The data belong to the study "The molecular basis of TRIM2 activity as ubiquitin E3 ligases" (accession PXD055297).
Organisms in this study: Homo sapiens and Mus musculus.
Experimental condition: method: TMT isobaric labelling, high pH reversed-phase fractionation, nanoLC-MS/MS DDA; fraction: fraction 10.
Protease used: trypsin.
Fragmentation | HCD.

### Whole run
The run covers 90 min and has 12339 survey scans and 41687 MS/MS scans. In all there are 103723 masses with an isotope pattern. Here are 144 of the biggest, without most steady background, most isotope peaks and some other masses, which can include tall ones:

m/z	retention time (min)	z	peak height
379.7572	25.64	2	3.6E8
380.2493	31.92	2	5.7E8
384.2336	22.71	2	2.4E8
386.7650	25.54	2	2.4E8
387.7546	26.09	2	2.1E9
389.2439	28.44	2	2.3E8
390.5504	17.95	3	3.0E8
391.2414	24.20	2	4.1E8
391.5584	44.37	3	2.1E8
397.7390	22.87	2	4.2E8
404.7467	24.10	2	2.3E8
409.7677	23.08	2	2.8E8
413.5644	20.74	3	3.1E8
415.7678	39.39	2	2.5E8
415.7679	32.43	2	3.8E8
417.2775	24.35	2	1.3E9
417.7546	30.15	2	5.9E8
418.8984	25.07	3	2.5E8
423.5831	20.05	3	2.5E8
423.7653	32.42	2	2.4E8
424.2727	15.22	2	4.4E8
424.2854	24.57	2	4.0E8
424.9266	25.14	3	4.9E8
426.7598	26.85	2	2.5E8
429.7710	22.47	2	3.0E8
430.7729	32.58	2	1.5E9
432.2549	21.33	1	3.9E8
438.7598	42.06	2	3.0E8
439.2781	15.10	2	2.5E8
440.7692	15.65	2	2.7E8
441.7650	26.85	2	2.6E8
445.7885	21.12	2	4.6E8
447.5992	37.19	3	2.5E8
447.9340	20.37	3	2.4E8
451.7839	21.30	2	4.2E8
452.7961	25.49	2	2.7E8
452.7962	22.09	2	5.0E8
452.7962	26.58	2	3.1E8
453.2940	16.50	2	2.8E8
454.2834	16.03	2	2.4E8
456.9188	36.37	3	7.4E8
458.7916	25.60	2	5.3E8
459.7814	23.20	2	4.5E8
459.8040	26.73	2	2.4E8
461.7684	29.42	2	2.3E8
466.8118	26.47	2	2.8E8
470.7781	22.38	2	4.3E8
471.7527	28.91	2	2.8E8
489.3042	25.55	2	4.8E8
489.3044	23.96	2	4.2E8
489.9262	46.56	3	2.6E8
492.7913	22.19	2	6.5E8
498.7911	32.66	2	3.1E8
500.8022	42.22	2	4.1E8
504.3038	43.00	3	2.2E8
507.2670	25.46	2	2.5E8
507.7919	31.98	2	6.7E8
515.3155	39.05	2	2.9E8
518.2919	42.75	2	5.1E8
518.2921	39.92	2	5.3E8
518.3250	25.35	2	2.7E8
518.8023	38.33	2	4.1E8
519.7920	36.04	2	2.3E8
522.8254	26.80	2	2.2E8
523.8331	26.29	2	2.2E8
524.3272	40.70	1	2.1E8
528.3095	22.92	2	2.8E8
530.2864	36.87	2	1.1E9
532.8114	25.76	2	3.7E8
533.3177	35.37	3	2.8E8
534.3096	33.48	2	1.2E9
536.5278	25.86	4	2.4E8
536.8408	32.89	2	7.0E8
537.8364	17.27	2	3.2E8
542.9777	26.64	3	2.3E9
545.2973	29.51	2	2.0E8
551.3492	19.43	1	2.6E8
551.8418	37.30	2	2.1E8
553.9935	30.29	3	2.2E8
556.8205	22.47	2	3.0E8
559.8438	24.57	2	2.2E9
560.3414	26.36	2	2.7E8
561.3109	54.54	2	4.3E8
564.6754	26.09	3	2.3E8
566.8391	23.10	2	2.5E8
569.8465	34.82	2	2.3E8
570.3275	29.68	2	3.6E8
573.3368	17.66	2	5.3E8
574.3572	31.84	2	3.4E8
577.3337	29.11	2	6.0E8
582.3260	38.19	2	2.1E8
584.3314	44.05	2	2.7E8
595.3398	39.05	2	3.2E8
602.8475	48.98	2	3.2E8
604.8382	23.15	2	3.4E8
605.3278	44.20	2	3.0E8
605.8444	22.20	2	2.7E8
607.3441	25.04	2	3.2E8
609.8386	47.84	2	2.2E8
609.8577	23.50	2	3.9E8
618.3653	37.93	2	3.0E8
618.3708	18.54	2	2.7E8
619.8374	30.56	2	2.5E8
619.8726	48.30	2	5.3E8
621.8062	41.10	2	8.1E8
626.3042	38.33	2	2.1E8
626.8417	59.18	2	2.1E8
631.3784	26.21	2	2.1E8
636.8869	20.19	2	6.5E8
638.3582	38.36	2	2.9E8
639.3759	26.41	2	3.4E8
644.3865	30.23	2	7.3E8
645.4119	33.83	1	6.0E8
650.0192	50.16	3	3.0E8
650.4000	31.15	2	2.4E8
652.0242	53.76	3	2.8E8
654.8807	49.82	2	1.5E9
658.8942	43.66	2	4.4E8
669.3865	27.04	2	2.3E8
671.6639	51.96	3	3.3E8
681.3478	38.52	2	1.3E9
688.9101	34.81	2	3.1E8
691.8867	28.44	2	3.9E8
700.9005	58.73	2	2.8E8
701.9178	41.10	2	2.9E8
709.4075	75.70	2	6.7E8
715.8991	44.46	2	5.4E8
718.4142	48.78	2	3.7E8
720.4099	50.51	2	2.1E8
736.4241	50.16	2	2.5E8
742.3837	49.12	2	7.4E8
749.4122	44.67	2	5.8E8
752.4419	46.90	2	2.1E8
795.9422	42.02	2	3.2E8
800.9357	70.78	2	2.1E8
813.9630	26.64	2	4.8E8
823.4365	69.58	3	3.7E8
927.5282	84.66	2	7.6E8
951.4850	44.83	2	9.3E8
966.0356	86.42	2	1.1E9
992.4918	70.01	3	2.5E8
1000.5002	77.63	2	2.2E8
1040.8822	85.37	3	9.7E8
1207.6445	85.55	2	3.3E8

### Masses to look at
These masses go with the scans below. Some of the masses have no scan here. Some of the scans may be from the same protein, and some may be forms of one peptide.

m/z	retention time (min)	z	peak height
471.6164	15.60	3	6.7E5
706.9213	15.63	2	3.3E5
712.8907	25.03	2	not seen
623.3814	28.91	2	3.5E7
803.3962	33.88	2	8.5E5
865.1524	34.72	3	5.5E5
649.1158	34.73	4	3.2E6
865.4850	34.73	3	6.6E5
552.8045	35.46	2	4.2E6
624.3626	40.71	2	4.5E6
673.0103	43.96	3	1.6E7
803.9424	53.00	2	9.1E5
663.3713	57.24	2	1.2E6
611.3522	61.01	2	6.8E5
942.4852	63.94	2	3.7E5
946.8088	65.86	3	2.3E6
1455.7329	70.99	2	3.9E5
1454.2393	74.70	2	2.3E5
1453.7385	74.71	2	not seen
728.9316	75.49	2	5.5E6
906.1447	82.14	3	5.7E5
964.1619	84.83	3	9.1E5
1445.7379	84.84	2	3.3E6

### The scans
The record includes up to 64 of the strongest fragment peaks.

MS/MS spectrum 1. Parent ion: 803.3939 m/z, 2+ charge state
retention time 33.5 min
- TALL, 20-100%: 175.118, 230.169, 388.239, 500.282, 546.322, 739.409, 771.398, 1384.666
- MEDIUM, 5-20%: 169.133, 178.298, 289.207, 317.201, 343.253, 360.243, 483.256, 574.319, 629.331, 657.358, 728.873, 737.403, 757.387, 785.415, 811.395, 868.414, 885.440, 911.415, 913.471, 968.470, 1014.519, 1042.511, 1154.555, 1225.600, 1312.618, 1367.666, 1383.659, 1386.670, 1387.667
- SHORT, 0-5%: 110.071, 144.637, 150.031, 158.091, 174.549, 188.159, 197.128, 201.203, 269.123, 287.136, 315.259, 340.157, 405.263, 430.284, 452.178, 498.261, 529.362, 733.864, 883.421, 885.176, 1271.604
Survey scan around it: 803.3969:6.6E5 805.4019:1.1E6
Assigned peaks: 175.118 y(1) +R; 500.282 y(4) +PVE; 629.331 y(5) +E; 757.387 y(6) +Q; 885.440 y(7) +Q; 317.201 b(1) +(+229.16)-S; 388.239 b(2) +A; 574.319 b(3) +W; 158.091 y(1)-NH3; 287.136 y(2)-NH3; 483.256 y(4)-NH3; 868.414 y(7)-NH3; 1154.555 y(9)-CH4SO; 1225.600 y(10)-CH4SO; 1271.604 y(10)-H2O; 657.358 b(4)-CH4SO; 785.415 b(5)-CH4SO; 913.471 b(6)-CH4SO; 1042.511 b(7)-CH4SO; 289.207 a(1); 360.243 a(2); 546.322 a(3); 771.398 precursor-CH4SO^2; 230.169 tag ion
Peptide candidates:
1. (+229.16)-SAWM(+15.99)QQEPVER [confident]
From: Ribosome biogenesis protein BOP1 (Bop1, P97452)

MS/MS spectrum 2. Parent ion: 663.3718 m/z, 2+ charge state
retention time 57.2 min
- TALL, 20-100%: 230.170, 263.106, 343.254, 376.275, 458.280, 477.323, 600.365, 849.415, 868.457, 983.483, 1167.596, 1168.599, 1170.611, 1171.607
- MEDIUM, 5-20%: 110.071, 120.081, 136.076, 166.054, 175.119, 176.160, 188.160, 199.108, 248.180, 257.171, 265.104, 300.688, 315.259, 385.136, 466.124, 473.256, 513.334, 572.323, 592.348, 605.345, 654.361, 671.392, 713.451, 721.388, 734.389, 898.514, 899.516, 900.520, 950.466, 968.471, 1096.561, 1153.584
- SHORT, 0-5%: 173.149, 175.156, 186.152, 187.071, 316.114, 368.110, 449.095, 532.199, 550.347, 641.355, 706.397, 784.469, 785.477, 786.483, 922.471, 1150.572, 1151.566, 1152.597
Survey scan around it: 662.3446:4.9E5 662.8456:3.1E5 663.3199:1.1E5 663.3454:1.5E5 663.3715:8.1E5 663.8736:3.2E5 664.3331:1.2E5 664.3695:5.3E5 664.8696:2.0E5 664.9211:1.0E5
Assigned peaks: 376.275 y(1) +K(+229.16); 477.323 y(2) +T; 592.348 y(3) +D; 721.388 y(4) +E; 868.457 y(5) +F; 983.483 y(6) +D; 343.254 b(1) +(+229.16)-L; 458.280 b(2) +D; 605.345 b(3) +F; 734.389 b(4) +E; 849.415 b(5) +D; 950.466 b(6) +T; 315.259 a(1); 706.397 a(4); 922.471 a(6); 654.361 precursor-H2O^2; 120.081 immonium F; 230.170 tag ion
Peptide candidates:
1. (+229.16)-LDFEDTK(+229.16) [confident]
From: Protocadherin gamma-C3 (PCDHGC3, Q9UN70, Homo sapiens)
Looks chimeric with: (+229.16)-QDVVLNYPM(+15.99), 2+, precursor 662.34. Ions: 166.054 y(1); 263.106 y(2); 473.256 b(2); 572.323 b(3); 671.392 b(4); 784.469 b(5); 898.514 b(6)

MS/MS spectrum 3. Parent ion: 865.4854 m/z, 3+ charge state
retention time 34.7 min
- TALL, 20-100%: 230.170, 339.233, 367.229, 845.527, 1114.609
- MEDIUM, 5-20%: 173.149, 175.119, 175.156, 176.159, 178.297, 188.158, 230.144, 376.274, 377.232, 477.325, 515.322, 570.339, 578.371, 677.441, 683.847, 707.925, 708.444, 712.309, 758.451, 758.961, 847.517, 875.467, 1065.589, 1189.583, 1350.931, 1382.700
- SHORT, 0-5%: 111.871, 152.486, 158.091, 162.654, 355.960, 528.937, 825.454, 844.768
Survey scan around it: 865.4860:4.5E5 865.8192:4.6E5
Assigned peaks: 376.274 y(1) +K(+229.16); 477.325 y(2) +T; 578.371 y(3) +T; 677.441 y(4) +V; 845.527 y(6) +PA; 707.925 y(9)^2 +PK(+229.16)D; 758.451 y(10)^2 +T; 1065.589 y(16)^2; 367.229 b(1) +(+229.16)-H; 339.233 a(1); 230.170 tag ion
Peptide candidates:
1. (+229.16)-HPPVESSDTPK(+229.16)DPAVTTK(+229.16) selected as M+1 [confident]
From: DNA (cytosine-5)-methyltransferase 3A (Dnmt3a, O88508)

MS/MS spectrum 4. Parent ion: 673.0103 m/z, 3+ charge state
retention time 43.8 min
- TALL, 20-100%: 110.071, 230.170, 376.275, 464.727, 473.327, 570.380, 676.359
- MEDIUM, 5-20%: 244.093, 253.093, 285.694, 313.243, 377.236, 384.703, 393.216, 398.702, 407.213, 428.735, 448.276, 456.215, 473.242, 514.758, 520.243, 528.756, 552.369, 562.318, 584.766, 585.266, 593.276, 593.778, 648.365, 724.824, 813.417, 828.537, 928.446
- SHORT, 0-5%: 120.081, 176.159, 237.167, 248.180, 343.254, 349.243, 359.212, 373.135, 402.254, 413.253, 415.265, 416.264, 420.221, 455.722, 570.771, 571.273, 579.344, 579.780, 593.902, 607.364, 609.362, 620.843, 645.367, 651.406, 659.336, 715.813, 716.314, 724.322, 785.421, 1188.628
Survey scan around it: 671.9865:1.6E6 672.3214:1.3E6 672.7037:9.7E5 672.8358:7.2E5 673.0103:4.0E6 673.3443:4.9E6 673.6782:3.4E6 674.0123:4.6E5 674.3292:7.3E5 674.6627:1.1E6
Assigned peaks: 376.275 y(1) +K(+229.16); 473.327 y(2) +P; 237.167 y(2)^2; 570.380 y(3) +P; 285.694 y(3)^2; 377.236 b(1) +(+229.16)-F; 448.276 b(2) +A; 562.318 b(3) +N; 676.359 b(4) +N; 813.417 b(5) +H; 407.213 b(5)^2; 928.446 b(6) +D; 464.727 b(6)^2; 528.756 b(7)^2 +Q; 593.276 b(8)^2 +E; 724.322 b(10)^2 +FD; 552.369 y(3)-H2O; 659.336 b(4)-NH3; 398.702 b(5)-NH3^2; 455.722 b(6)-H2O^2; 456.215 b(6)-NH3^2; 520.243 b(7)-NH3^2; 584.766 b(8)-NH3^2; 715.813 b(10)-NH3^2; 349.243 a(1); 648.365 a(4); 785.421 a(5); 244.093 internal-DQ; 253.093 internal-HD; 373.135 internal-DQE; 110.071 immonium H; 120.081 immonium F; 230.170 tag ion; 585.266 b(8)-NH3^2 isotope; 593.778 b(8)^2 isotope; 716.314 b(10)-NH3^2 isotope; 724.824 b(10)^2 isotope
Peptide candidates:
1. (+229.16)-FANNHDQEFDPPK(+229.16) [confident]
From: DNA (cytosine-5)-methyltransferase 3A (Dnmt3a, O88508)

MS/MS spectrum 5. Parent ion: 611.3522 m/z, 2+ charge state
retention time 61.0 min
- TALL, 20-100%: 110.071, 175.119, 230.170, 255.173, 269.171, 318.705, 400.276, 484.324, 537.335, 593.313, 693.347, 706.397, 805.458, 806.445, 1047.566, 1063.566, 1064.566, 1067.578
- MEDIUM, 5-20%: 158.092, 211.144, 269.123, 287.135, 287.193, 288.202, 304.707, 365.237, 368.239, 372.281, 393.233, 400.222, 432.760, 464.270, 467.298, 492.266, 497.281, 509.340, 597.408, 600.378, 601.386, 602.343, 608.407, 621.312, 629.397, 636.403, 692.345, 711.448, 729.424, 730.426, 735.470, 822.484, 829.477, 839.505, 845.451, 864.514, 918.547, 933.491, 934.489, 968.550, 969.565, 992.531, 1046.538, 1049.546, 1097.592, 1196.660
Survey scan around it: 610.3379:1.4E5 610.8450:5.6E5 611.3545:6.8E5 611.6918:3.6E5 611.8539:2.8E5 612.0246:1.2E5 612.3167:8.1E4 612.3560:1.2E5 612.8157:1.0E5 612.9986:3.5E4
Assigned peaks: 175.119 y(1) +R; 629.397 y(5); 829.477 y(7) +AE; 393.233 b(1) +(+229.16)-Y; 464.270 b(2) +A; 593.313 b(3) +E; 706.397 b(4) +L; 805.458 b(5) +V; 918.547 b(6) +L; 158.092 y(1)-NH3; 287.135 y(2)-NH3; 400.222 y(3)-NH3; 365.237 a(1); 230.170 tag ion
Peptide candidates:
1. (+229.16)-YAELVLER [confident]
From: Protocadherin gamma-C3 (PCDHGC3, Q9UN70, Homo sapiens)

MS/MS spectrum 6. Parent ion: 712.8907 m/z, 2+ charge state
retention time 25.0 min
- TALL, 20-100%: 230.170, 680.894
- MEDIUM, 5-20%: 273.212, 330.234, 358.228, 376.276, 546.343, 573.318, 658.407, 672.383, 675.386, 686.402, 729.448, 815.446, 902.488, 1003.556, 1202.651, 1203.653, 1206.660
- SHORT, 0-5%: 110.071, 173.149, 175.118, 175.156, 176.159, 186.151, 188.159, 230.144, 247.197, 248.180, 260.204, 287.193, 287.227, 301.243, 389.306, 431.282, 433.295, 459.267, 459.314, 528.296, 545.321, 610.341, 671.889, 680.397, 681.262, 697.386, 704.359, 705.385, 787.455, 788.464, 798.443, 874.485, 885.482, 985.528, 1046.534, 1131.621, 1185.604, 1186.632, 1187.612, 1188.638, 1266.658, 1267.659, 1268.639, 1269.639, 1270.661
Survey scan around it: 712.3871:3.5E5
Assigned peaks: 376.276 y(1) +K(+229.16); 610.341 y(3) +SM(+15.99); 358.228 b(1) +(+229.16)-Q; 573.318 b(3) +TN; 686.402 b(4) +I; 815.446 b(5) +E; 459.314 y(2)-CH4SO; 546.343 y(3)-CH4SO; 675.386 y(4)-CH4SO; 1003.556 y(7)-CH4SO; 330.234 a(1); 431.282 a(2); 545.321 a(3); 658.407 a(4); 787.455 a(5); 680.894 precursor-CH4SO^2; 230.170 tag ion
Peptide candidates:
1. (+229.16)-QTNIESM(+15.99)K(+229.16) [confident]
From: DNA (cytosine-5)-methyltransferase 3A (Dnmt3a, O88508)

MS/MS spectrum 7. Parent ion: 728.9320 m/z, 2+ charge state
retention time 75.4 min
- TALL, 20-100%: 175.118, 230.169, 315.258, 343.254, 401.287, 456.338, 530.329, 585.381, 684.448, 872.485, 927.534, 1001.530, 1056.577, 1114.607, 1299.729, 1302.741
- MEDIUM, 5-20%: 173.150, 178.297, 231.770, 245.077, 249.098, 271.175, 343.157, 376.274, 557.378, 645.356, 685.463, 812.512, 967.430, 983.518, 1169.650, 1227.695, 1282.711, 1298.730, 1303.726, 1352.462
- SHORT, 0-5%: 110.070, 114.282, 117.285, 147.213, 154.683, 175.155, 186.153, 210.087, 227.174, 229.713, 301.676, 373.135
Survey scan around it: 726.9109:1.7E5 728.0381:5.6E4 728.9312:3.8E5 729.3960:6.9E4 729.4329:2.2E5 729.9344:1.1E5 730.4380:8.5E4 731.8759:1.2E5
Assigned peaks: 175.118 y(1) +R; 401.287 y(3) +LI; 530.329 y(4) +E; 645.356 y(5) +D; 872.485 y(7) +VQ; 1001.530 y(8) +E; 1114.607 y(9) +I; 343.254 b(1) +(+229.16)-L; 456.338 b(2) +I; 585.381 b(3) +E; 684.448 b(4) +V; 812.512 b(5) +Q; 927.534 b(6) +D; 1056.577 b(7) +E; 1169.650 b(8) +L; 271.175 y(2)-NH3; 983.518 y(8)-H2O; 315.258 a(1); 227.174 internal-LI; 245.077 internal-DE; 373.135 internal-QDE; 230.169 tag ion
Peptide candidates:
1. (+229.16)-LIEVQDELIR [confident]
From: Centromere protein U (Cenpu, Q8C4M7)

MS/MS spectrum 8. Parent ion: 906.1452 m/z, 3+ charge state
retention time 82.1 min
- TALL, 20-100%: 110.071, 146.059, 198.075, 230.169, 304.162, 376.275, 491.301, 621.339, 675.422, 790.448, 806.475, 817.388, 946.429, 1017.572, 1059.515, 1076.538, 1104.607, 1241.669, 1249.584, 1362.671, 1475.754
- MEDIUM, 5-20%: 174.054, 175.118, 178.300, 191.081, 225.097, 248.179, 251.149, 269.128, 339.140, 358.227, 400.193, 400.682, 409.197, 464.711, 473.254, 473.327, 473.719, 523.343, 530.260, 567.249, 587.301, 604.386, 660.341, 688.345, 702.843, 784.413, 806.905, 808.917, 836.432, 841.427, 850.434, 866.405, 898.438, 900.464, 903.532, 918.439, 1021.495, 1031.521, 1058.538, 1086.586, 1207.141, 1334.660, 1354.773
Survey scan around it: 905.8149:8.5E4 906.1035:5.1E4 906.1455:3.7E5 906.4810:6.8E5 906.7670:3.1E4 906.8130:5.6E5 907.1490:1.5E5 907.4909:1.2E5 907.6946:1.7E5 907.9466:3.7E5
Assigned peaks: 376.275 y(1) +K(+229.16); 491.301 y(2) +D; 604.386 y(3) +I; 675.422 y(4) +A; 790.448 y(5) +D; 903.532 y(6) +I; 1017.572 y(7) +N; 1104.607 y(8) +S; 1241.669 y(9) +H; 621.339 y(9)^2; 358.227 b(1) +(+229.16)-Q; 473.254 b(2) +D; 587.301 b(3) +N; 688.345 b(4) +T; 817.388 b(5) +E; 946.429 b(6) +E; 1059.515 b(7) +L; 1249.584 b(8) +W(+3.99); 1362.671 b(9) +L; 1475.754 b(10) +L; 806.905 b(11)^2 +H; 1021.495 b(15)^2; 841.427 b(12)-H2O^2; 898.438 b(13)-H2O^2; 918.439 a(6); 1031.521 a(7); 900.464 precursor-NH3^3; 225.097 internal-HS; 251.149 internal-LH; 339.140 internal-HSN; 110.071 immonium H; 230.169 tag ion
Peptide candidates:
1. (+229.16)-QDNTEELW(+3.99)LLHSNIDAIDK(+229.16) [fairly confident]
From: Myotubularin-related protein 9 (Mtmr9, Q9Z2D0)

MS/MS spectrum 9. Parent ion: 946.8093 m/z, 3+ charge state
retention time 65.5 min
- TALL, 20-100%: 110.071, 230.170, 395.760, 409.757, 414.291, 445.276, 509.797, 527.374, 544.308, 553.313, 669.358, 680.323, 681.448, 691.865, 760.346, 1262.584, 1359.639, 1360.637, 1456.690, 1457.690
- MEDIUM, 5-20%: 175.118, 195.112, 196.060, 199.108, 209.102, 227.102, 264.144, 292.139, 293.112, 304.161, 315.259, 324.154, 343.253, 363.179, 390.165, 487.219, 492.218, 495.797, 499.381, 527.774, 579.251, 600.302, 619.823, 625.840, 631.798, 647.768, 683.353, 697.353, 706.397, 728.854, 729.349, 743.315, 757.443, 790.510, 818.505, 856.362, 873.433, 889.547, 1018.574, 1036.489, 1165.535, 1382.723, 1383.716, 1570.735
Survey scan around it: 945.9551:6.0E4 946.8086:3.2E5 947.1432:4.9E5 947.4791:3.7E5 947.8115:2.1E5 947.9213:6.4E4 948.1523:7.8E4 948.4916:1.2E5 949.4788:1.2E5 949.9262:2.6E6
Assigned peaks: 175.118 y(1) +R; 304.161 y(2) +E; 760.346 y(6); 873.433 y(7) +L; 1036.489 y(8) +Y; 1165.535 y(9) +E; 1262.584 y(10) +P; 631.798 y(10)^2; 1359.639 y(11) +P; 680.323 y(11)^2; 1456.690 y(12) +P; 728.854 y(12)^2; 1570.735 y(13) +N; 343.253 b(1) +(+229.16)-L; 414.291 b(2) +A; 527.374 b(3) +L; 681.448 b(5) +PG; 818.505 b(6) +H; 409.757 b(6)^2; 889.547 b(7) +A; 445.276 b(7)^2; 509.797 b(8)^2 +E; 553.313 b(9)^2 +S; 1382.723 b(11) +YN; 691.865 b(11)^2; 743.315 y(6)-NH3; 544.308 b(9)-H2O^2; 625.840 b(10)-H2O^2; 683.353 b(11)-NH3^2; 315.259 a(1); 499.381 a(3); 790.510 a(6); 195.112 internal-PP; 199.108 internal-PT; 209.102 internal-HA; 227.102 internal-PE; 292.139 internal-PGH; 293.112 internal-EY; 324.154 internal-PPE; 363.179 internal-PGHA; 390.165 internal-PEY; 487.219 internal-PPEY; 492.218 internal-PGHAE; 579.251 internal-PGHAES; 600.302 internal-PPEYL; 697.353 internal-PPPEYL; 110.071 immonium H; 230.170 tag ion; 1360.637 y(11) isotope; 1383.716 b(11) isotope; 1457.690 y(12) isotope
Peptide candidates:
1. (+229.16)-LALPGHAESYNPPPEYLPTEEER [confident]
From: Ribosome biogenesis protein BOP1 (Bop1, P97452)

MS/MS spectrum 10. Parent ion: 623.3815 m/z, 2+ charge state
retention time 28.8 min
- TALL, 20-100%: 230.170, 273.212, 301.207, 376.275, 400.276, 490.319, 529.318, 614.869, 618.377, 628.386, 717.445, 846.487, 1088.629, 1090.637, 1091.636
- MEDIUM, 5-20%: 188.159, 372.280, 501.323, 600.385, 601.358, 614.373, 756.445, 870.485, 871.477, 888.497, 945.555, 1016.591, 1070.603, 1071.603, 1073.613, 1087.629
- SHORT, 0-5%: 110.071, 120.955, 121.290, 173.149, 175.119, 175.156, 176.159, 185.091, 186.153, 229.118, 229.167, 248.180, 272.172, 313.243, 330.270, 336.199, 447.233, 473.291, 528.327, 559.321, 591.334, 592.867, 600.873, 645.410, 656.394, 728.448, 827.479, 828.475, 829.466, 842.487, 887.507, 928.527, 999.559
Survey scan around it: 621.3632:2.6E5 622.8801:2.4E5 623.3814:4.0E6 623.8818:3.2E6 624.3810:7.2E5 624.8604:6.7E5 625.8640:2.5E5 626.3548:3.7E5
Assigned peaks: 376.275 y(1) +K(+229.16); 490.319 y(2) +N; 618.377 y(3) +Q; 717.445 y(4) +V; 846.487 y(5) +E; 945.555 y(6) +V; 301.207 b(1) +(+229.16)-A; 400.276 b(2) +V; 529.318 b(3) +E; 628.386 b(4) +V; 756.445 b(5) +Q; 870.485 b(6) +N; 828.475 y(5)-H2O; 829.466 y(5)-NH3; 928.527 y(6)-NH3; 273.212 a(1); 372.280 a(2); 501.323 a(3); 728.448 a(5); 842.487 a(6); 614.373 precursor-H2O^2; 614.869 precursor-NH3^2; 229.118 internal-VE; 230.170 tag ion
Peptide candidates:
1. (+229.16)-AVEVQNK(+229.16) [confident]
From: DNA (cytosine-5)-methyltransferase 3A (Dnmt3a, O88508)

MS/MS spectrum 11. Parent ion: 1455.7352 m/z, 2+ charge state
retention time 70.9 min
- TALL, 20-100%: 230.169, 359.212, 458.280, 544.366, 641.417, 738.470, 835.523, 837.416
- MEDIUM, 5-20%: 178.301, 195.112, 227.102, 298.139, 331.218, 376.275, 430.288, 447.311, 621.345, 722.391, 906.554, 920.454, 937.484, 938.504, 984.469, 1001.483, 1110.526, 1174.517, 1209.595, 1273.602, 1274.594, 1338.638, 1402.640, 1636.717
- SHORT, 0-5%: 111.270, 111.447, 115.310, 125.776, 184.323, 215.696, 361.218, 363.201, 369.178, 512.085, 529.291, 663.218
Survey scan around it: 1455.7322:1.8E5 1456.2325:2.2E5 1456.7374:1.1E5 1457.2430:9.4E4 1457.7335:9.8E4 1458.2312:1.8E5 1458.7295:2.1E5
Assigned peaks: 376.275 y(1) +K(+229.16); 447.311 y(2) +A; 544.366 y(3) +P; 641.417 y(4) +P; 738.470 y(5) +P; 835.523 y(6) +P; 906.554 y(7) +A; 359.212 b(1) +(+229.16)-E; 458.280 b(2) +V; 621.345 b(3) +Y; 722.391 b(4) +T; 837.416 b(5) +D; 1174.517 b(7) +M(+15.99)W(+3.99); 1273.602 b(8) +V; 1402.640 b(9) +E; 920.454 b(6)-CH4SO; 1110.526 b(7)-CH4SO; 1209.595 b(8)-CH4SO; 1338.638 b(9)-CH4SO; 331.218 a(1); 430.288 a(2); 195.112 internal-PP; 227.102 internal-EP; 298.139 internal-PEA; 363.201 internal-APPP; 369.178 internal-PEAA; 230.169 tag ion; 1274.594 b(8) isotope
Peptide candidates:
1. (+229.16)-EVYTDM(+15.99)W(+3.99)VEPEAAAYAPPPPAK(+229.16) [fairly confident]
From: DNA (cytosine-5)-methyltransferase 3A (Dnmt3a, O88508)

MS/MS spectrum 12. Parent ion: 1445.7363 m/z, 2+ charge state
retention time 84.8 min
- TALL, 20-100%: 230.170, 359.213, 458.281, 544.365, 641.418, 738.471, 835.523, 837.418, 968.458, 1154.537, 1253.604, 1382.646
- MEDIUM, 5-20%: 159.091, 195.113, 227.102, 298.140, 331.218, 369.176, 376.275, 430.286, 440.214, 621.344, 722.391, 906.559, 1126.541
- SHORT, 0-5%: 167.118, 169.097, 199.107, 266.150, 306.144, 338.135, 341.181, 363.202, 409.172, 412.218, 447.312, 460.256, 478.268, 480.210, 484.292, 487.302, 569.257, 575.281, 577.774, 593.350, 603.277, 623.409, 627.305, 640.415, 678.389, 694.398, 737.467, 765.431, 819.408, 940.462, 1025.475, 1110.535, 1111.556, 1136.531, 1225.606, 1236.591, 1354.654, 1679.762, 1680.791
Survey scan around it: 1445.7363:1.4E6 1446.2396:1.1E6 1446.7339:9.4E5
Against scan 11, this peptide measures about 20.00 Da lighter. Recurring here: that scan's b(5), y(1), y(2), y(3), y(4), y(5), y(6) and y(7). Moved by the same mass: scan 11's b(7) to 1154.537, b(8) to 1253.604, b(9) to 1382.646.
Assigned peaks: 376.275 y(1) +K(+229.16); 447.312 y(2) +A; 544.365 y(3) +P; 641.418 y(4) +P; 738.471 y(5) +P; 835.523 y(6) +P; 906.559 y(7) +A; 359.213 b(1) +(+229.16)-E; 458.281 b(2) +V; 621.344 b(3) +Y; 722.391 b(4) +T; 837.418 b(5) +D; 968.458 b(6) +M; 1154.537 b(7) +W; 1253.604 b(8) +V; 1382.646 b(9) +E; 623.409 y(4)-H2O; 819.408 b(5)-H2O; 1136.531 b(7)-H2O; 331.218 a(1); 430.286 a(2); 593.350 a(3); 694.398 a(4); 940.462 a(6); 1126.541 a(7); 1225.606 a(8); 1354.654 a(9); 167.118 internal-PP-CO; 169.097 internal-AP; 195.113 internal-PP; 199.107 internal-EP-CO; 227.102 internal-EP; 266.150 internal-APP; 298.140 internal-PEA; 306.144 internal-AAY; 363.202 internal-APPP; 369.176 internal-PEAA; 440.214 internal-PEAAA; 460.256 internal-PPPPA; 603.277 internal-PEAAAY; 159.091 immonium W; 230.170 tag ion
Peptide candidates:
1. (+229.16)-EVYTDMWVEPEAAAYAPPPPAK(+229.16) [confident]
From: DNA (cytosine-5)-methyltransferase 3A (Dnmt3a, O88508)

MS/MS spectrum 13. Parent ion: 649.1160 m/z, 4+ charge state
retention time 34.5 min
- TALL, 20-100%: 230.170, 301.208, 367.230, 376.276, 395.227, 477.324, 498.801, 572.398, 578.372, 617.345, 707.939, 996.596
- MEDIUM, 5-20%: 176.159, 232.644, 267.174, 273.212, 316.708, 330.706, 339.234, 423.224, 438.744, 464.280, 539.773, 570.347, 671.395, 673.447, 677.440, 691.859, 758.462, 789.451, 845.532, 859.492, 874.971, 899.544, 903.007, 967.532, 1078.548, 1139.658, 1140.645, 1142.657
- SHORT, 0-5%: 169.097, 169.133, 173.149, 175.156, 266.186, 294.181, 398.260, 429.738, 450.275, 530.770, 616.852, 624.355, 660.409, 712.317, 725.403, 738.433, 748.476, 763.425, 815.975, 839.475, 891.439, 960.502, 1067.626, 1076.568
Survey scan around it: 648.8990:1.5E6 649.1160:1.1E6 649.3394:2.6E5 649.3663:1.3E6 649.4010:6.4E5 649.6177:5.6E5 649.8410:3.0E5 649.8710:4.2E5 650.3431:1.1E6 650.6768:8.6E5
Assigned peaks: 376.276 y(1) +K(+229.16); 477.324 y(2) +T; 578.372 y(3) +T; 677.440 y(4) +V; 748.476 y(5) +A; 845.532 y(6) +P; 707.939 y(9)^2 +PK(+229.16)D; 758.462 y(10)^2 +T; 815.975 y(11)^2 +D; 859.492 y(12)^2 +S; 903.007 y(13)^2 +S; 967.532 y(14)^2 +E; 367.230 b(1) +(+229.16)-H; 464.280 b(2) +P; 232.644 b(2)^2; 660.409 b(4) +PV; 330.706 b(4)^2; 789.451 b(5) +E; 395.227 b(5)^2; 438.744 b(6)^2 +S; 1078.548 b(8) +SD; 539.773 b(8)^2; 874.971 b(12)^2; 429.738 b(6)-H2O^2; 530.770 b(8)-H2O^2; 339.234 a(1); 169.097 internal-PA; 294.181 internal-PPV; 423.224 internal-PPVE; 570.347 internal-PK(+229.16)D; 671.395 internal-DTPK(+229.16); 738.433 internal-PK(+229.16)DPA; 230.170 tag ion
Peptide candidates:
1. (+229.16)-HPPVESSDTPK(+229.16)DPAVTTK(+229.16) [confident]
From: DNA (cytosine-5)-methyltransferase 3A (Dnmt3a, O88508)

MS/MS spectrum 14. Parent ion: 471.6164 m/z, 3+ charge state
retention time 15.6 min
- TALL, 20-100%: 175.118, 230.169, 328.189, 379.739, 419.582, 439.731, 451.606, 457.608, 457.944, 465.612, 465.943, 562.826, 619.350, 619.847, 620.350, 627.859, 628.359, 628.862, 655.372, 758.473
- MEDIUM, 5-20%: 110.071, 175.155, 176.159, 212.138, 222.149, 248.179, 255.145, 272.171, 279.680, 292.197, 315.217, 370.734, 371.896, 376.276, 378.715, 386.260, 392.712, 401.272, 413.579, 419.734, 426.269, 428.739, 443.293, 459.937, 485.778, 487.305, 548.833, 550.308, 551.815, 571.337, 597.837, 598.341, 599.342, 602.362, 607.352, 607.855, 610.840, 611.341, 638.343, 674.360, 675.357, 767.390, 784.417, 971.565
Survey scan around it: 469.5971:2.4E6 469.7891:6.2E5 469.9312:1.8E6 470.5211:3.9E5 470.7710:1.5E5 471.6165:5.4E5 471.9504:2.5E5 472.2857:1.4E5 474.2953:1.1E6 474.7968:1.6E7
Assigned peaks: 175.118 y(1) +R; 272.171 y(2) +P; 315.217 y(3)^2 +K(+229.16); 758.473 y(4) +E; 379.739 y(4)^2; 485.778 y(6)^2 +PD; 443.293 b(2) +(+229.16)-GR; 222.149 b(2)^2; 655.372 b(4) +PD; 328.189 b(4)^2; 784.417 b(5) +E; 392.712 b(5)^2; 571.337 b(6)^2 +K(+229.16); 255.145 y(2)-NH3; 370.734 y(4)-H2O^2; 428.739 y(5)-NH3^2; 426.269 b(2)-NH3; 638.343 b(4)-NH3; 767.390 b(5)-NH3; 562.826 b(6)-NH3^2; 465.612 precursor-H2O^3; 465.943 precursor-NH3^3; 487.305 internal-EK(+229.16); 230.169 tag ion
Peptide candidates:
1. (+229.16)-GRPDEK(+229.16)PR [confident]
From: Hepatoma-derived growth factor-related protein 2 (Hdgfl2, Q3UMU9)

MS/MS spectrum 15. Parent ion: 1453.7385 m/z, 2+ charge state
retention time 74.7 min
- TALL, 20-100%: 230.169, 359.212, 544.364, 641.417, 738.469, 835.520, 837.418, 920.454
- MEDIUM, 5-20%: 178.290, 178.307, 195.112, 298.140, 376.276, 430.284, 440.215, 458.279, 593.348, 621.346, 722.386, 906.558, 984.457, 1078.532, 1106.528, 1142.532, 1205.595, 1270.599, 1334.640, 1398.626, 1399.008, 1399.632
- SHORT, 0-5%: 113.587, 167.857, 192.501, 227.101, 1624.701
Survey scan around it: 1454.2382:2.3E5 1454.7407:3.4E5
Compared with scan 11, the neutral mass is about 3.99 Da lighter. Shared peaks include that scan's b(4), b(5), y(1), y(3), y(4), y(5), y(6) and y(7). Shifted by that mass: that scan's b(9) to 1398.626.
Assigned peaks: 376.276 y(1) +K(+229.16); 544.364 y(3) +PA; 641.417 y(4) +P; 738.469 y(5) +P; 835.520 y(6) +P; 906.558 y(7) +A; 359.212 b(1) +(+229.16)-E; 458.279 b(2) +V; 621.346 b(3) +Y; 722.386 b(4) +T; 837.418 b(5) +D; 984.457 b(6) +M(+15.99); 1398.626 b(9) +WVE; 920.454 b(6)-CH4SO; 1106.528 b(7)-CH4SO; 1205.595 b(8)-CH4SO; 1334.640 b(9)-CH4SO; 430.284 a(2); 593.348 a(3); 195.112 internal-PP; 227.101 internal-EP; 298.140 internal-PEA; 440.215 internal-PEAAA; 230.169 tag ion; 1399.632 b(9) isotope
Peptide candidates:
1. (+229.16)-EVYTDM(+15.99)WVEPEAAAYAPPPPAK(+229.16) [confident]
From: DNA (cytosine-5)-methyltransferase 3A (Dnmt3a, O88508)

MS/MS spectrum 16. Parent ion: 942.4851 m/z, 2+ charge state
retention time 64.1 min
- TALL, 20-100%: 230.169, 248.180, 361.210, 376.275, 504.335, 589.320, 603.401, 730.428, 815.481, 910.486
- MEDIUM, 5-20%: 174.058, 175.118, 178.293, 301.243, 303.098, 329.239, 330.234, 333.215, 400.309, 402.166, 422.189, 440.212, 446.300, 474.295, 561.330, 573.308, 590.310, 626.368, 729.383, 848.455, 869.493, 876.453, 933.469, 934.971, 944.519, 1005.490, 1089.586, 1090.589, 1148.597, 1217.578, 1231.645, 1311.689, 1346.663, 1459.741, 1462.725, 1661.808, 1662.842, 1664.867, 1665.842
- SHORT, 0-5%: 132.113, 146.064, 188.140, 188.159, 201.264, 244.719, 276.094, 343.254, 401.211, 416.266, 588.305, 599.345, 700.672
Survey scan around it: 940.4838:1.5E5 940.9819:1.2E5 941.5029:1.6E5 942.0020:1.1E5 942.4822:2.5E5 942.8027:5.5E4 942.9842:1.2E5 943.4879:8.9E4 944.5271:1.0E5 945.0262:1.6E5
Assigned peaks: 376.275 y(1) +K(+229.16); 504.335 y(2) +Q; 603.401 y(3) +V; 815.481 y(5) +PD; 944.519 y(6) +E; 361.210 b(1) +(+229.16)-M; 474.295 b(2) +I; 589.320 b(3) +D; 1231.645 y(9)-CH4SO; 729.383 b(5)-CH4SO; 1005.490 b(7)-CH4SO; 333.215 a(1); 446.300 a(2); 561.330 a(3); 910.486 precursor-CH4SO^2; 933.469 precursor-H2O^2; 440.212 internal-PDVQ; 230.169 tag ion
Peptide candidates:
1. (+229.16)-MIDM(+15.99)GFEPDVQK(+229.16) [confident]
From: Probable ATP-dependent RNA helicase DDX23 (DDX23, Q9BUQ8, Homo sapiens)

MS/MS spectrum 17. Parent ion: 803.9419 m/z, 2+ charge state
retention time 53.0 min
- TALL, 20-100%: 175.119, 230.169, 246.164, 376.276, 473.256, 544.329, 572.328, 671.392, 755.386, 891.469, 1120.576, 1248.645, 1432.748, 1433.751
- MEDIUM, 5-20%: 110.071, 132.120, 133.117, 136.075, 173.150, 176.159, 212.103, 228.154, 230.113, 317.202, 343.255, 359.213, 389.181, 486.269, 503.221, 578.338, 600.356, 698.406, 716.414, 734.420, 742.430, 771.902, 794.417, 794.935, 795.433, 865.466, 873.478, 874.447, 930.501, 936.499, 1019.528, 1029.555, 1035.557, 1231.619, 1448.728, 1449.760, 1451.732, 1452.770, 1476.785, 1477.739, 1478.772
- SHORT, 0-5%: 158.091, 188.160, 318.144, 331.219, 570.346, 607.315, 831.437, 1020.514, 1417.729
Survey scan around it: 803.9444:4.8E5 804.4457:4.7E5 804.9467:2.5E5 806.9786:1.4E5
Assigned peaks: 376.276 y(1) +K(+229.16); 578.338 y(3) +SD; 734.420 y(5) +GV; 865.466 y(6) +M; 936.499 y(7) +A; 1035.557 y(8) +V; 359.213 b(1) +(+229.16)-E; 473.256 b(2) +N; 572.328 b(3) +V; 671.392 b(4) +V; 742.430 b(5) +A; 873.478 b(6) +M; 930.501 b(7) +G; 1029.555 b(8) +V; 1231.619 b(10) +SD; 716.414 y(5)-H2O; 331.219 a(1); 544.329 a(3); 794.935 precursor-H2O^2; 795.433 precursor-NH3^2; 230.169 tag ion
Peptide candidates:
1. (+229.16)-ENVVAMGVSDK(+229.16) [fairly confident]
From: DNA (cytosine-5)-methyltransferase 3A (Dnmt3a, O88508)

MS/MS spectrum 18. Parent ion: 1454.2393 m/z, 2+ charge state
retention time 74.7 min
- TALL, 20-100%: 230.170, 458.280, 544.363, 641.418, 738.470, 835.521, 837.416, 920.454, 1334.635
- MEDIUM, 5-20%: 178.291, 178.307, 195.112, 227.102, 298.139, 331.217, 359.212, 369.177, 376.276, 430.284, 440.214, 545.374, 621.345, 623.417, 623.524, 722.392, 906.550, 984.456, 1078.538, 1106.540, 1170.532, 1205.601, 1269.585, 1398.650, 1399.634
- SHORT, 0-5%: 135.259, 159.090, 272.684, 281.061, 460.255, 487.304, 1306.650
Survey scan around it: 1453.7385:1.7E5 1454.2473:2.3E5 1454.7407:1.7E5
Assigned peaks: 376.276 y(1) +K(+229.16); 544.363 y(3) +PA; 641.418 y(4) +P; 738.470 y(5) +P; 835.521 y(6) +P; 359.212 b(1) +(+229.16)-E; 458.280 b(2) +V; 621.345 b(3) +Y; 722.392 b(4) +T; 837.416 b(5) +D; 984.456 b(6) +M(+15.99); 1170.532 b(7) +W; 1398.650 b(9) +VE; 920.454 b(6)-CH4SO; 1106.540 b(7)-CH4SO; 1205.601 b(8)-CH4SO; 1334.635 b(9)-CH4SO; 331.217 a(1); 430.284 a(2); 195.112 internal-PP; 227.102 internal-EP; 298.139 internal-PEA; 369.177 internal-PEAA; 440.214 internal-PEAAA; 460.255 internal-PPPPA; 159.090 immonium W; 230.170 tag ion
Peptide candidates:
1. (+229.16)-EVYTDM(+15.99)WVEPEAAAYAPPPPAK(+229.16) selected as M+1 [confident]
From: DNA (cytosine-5)-methyltransferase 3A (Dnmt3a, O88508)

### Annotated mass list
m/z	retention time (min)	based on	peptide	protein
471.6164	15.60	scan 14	(+229.16)-GRPDEK(+229.16)PR	Hdgfl2
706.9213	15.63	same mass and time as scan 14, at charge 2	(+229.16)-GRPDEK(+229.16)PR	Hdgfl2
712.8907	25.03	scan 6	(+229.16)-QTNIESM(+15.99)K(+229.16)	Dnmt3a
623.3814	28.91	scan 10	(+229.16)-AVEVQNK(+229.16)	Dnmt3a
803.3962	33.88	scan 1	(+229.16)-SAWM(+15.99)QQEPVER	Bop1
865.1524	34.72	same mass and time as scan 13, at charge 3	(+229.16)-HPPVESSDTPK(+229.16)DPAVTTK(+229.16)	Dnmt3a
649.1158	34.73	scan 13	(+229.16)-HPPVESSDTPK(+229.16)DPAVTTK(+229.16)	Dnmt3a
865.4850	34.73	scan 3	(+229.16)-HPPVESSDTPK(+229.16)DPAVTTK(+229.16) selected as M+1	Dnmt3a
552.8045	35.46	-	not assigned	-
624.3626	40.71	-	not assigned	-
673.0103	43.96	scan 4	(+229.16)-FANNHDQEFDPPK(+229.16)	Dnmt3a
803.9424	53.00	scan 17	(+229.16)-ENVVAMGVSDK(+229.16)	Dnmt3a
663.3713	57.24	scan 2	(+229.16)-LDFEDTK(+229.16)	PCDHGC3
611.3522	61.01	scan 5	(+229.16)-YAELVLER	PCDHGC3
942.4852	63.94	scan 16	(+229.16)-MIDM(+15.99)GFEPDVQK(+229.16)	DDX23
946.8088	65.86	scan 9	(+229.16)-LALPGHAESYNPPPEYLPTEEER	Bop1
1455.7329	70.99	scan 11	(+229.16)-EVYTDM(+15.99)W(+3.99)VEPEAAAYAPPPPAK(+229.16)	Dnmt3a
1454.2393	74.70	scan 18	(+229.16)-EVYTDM(+15.99)WVEPEAAAYAPPPPAK(+229.16) selected as M+1	Dnmt3a
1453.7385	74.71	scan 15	(+229.16)-EVYTDM(+15.99)WVEPEAAAYAPPPPAK(+229.16)	Dnmt3a
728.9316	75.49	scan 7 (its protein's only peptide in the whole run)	(+229.16)-LIEVQDELIR	Cenpu (rests on one peptide)
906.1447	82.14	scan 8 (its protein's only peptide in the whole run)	(+229.16)-QDNTEELW(+3.99)LLHSNIDAIDK(+229.16)	Mtmr9 (rests on one peptide)
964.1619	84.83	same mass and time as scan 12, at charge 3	(+229.16)-EVYTDMWVEPEAAAYAPPPPAK(+229.16)	Dnmt3a
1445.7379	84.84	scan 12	(+229.16)-EVYTDMWVEPEAAAYAPPPPAK(+229.16)	Dnmt3a

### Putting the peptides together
- Scans 1 and 9: 2 peptides of Ribosome biogenesis protein BOP1 (Bop1, P97452). These scans cover residues 291-324 of its 732 residues.
- Scans 2 and 5: 2 peptides of Protocadherin gamma-C3 (PCDHGC3, Q9UN70, Homo sapiens). These scans cover residues 193-200 and 310-316 of its 934 residues.
- Scans 3, 4, 6, 10, 11, 12, 13, 15, 17 and 18: 6 peptides of DNA (cytosine-5)-methyltransferase 3A (Dnmt3a, O88508). These scans cover residues 54-71, 151-158, 394-400, 430-451, 605-617 and 752-762 of its 908 residues.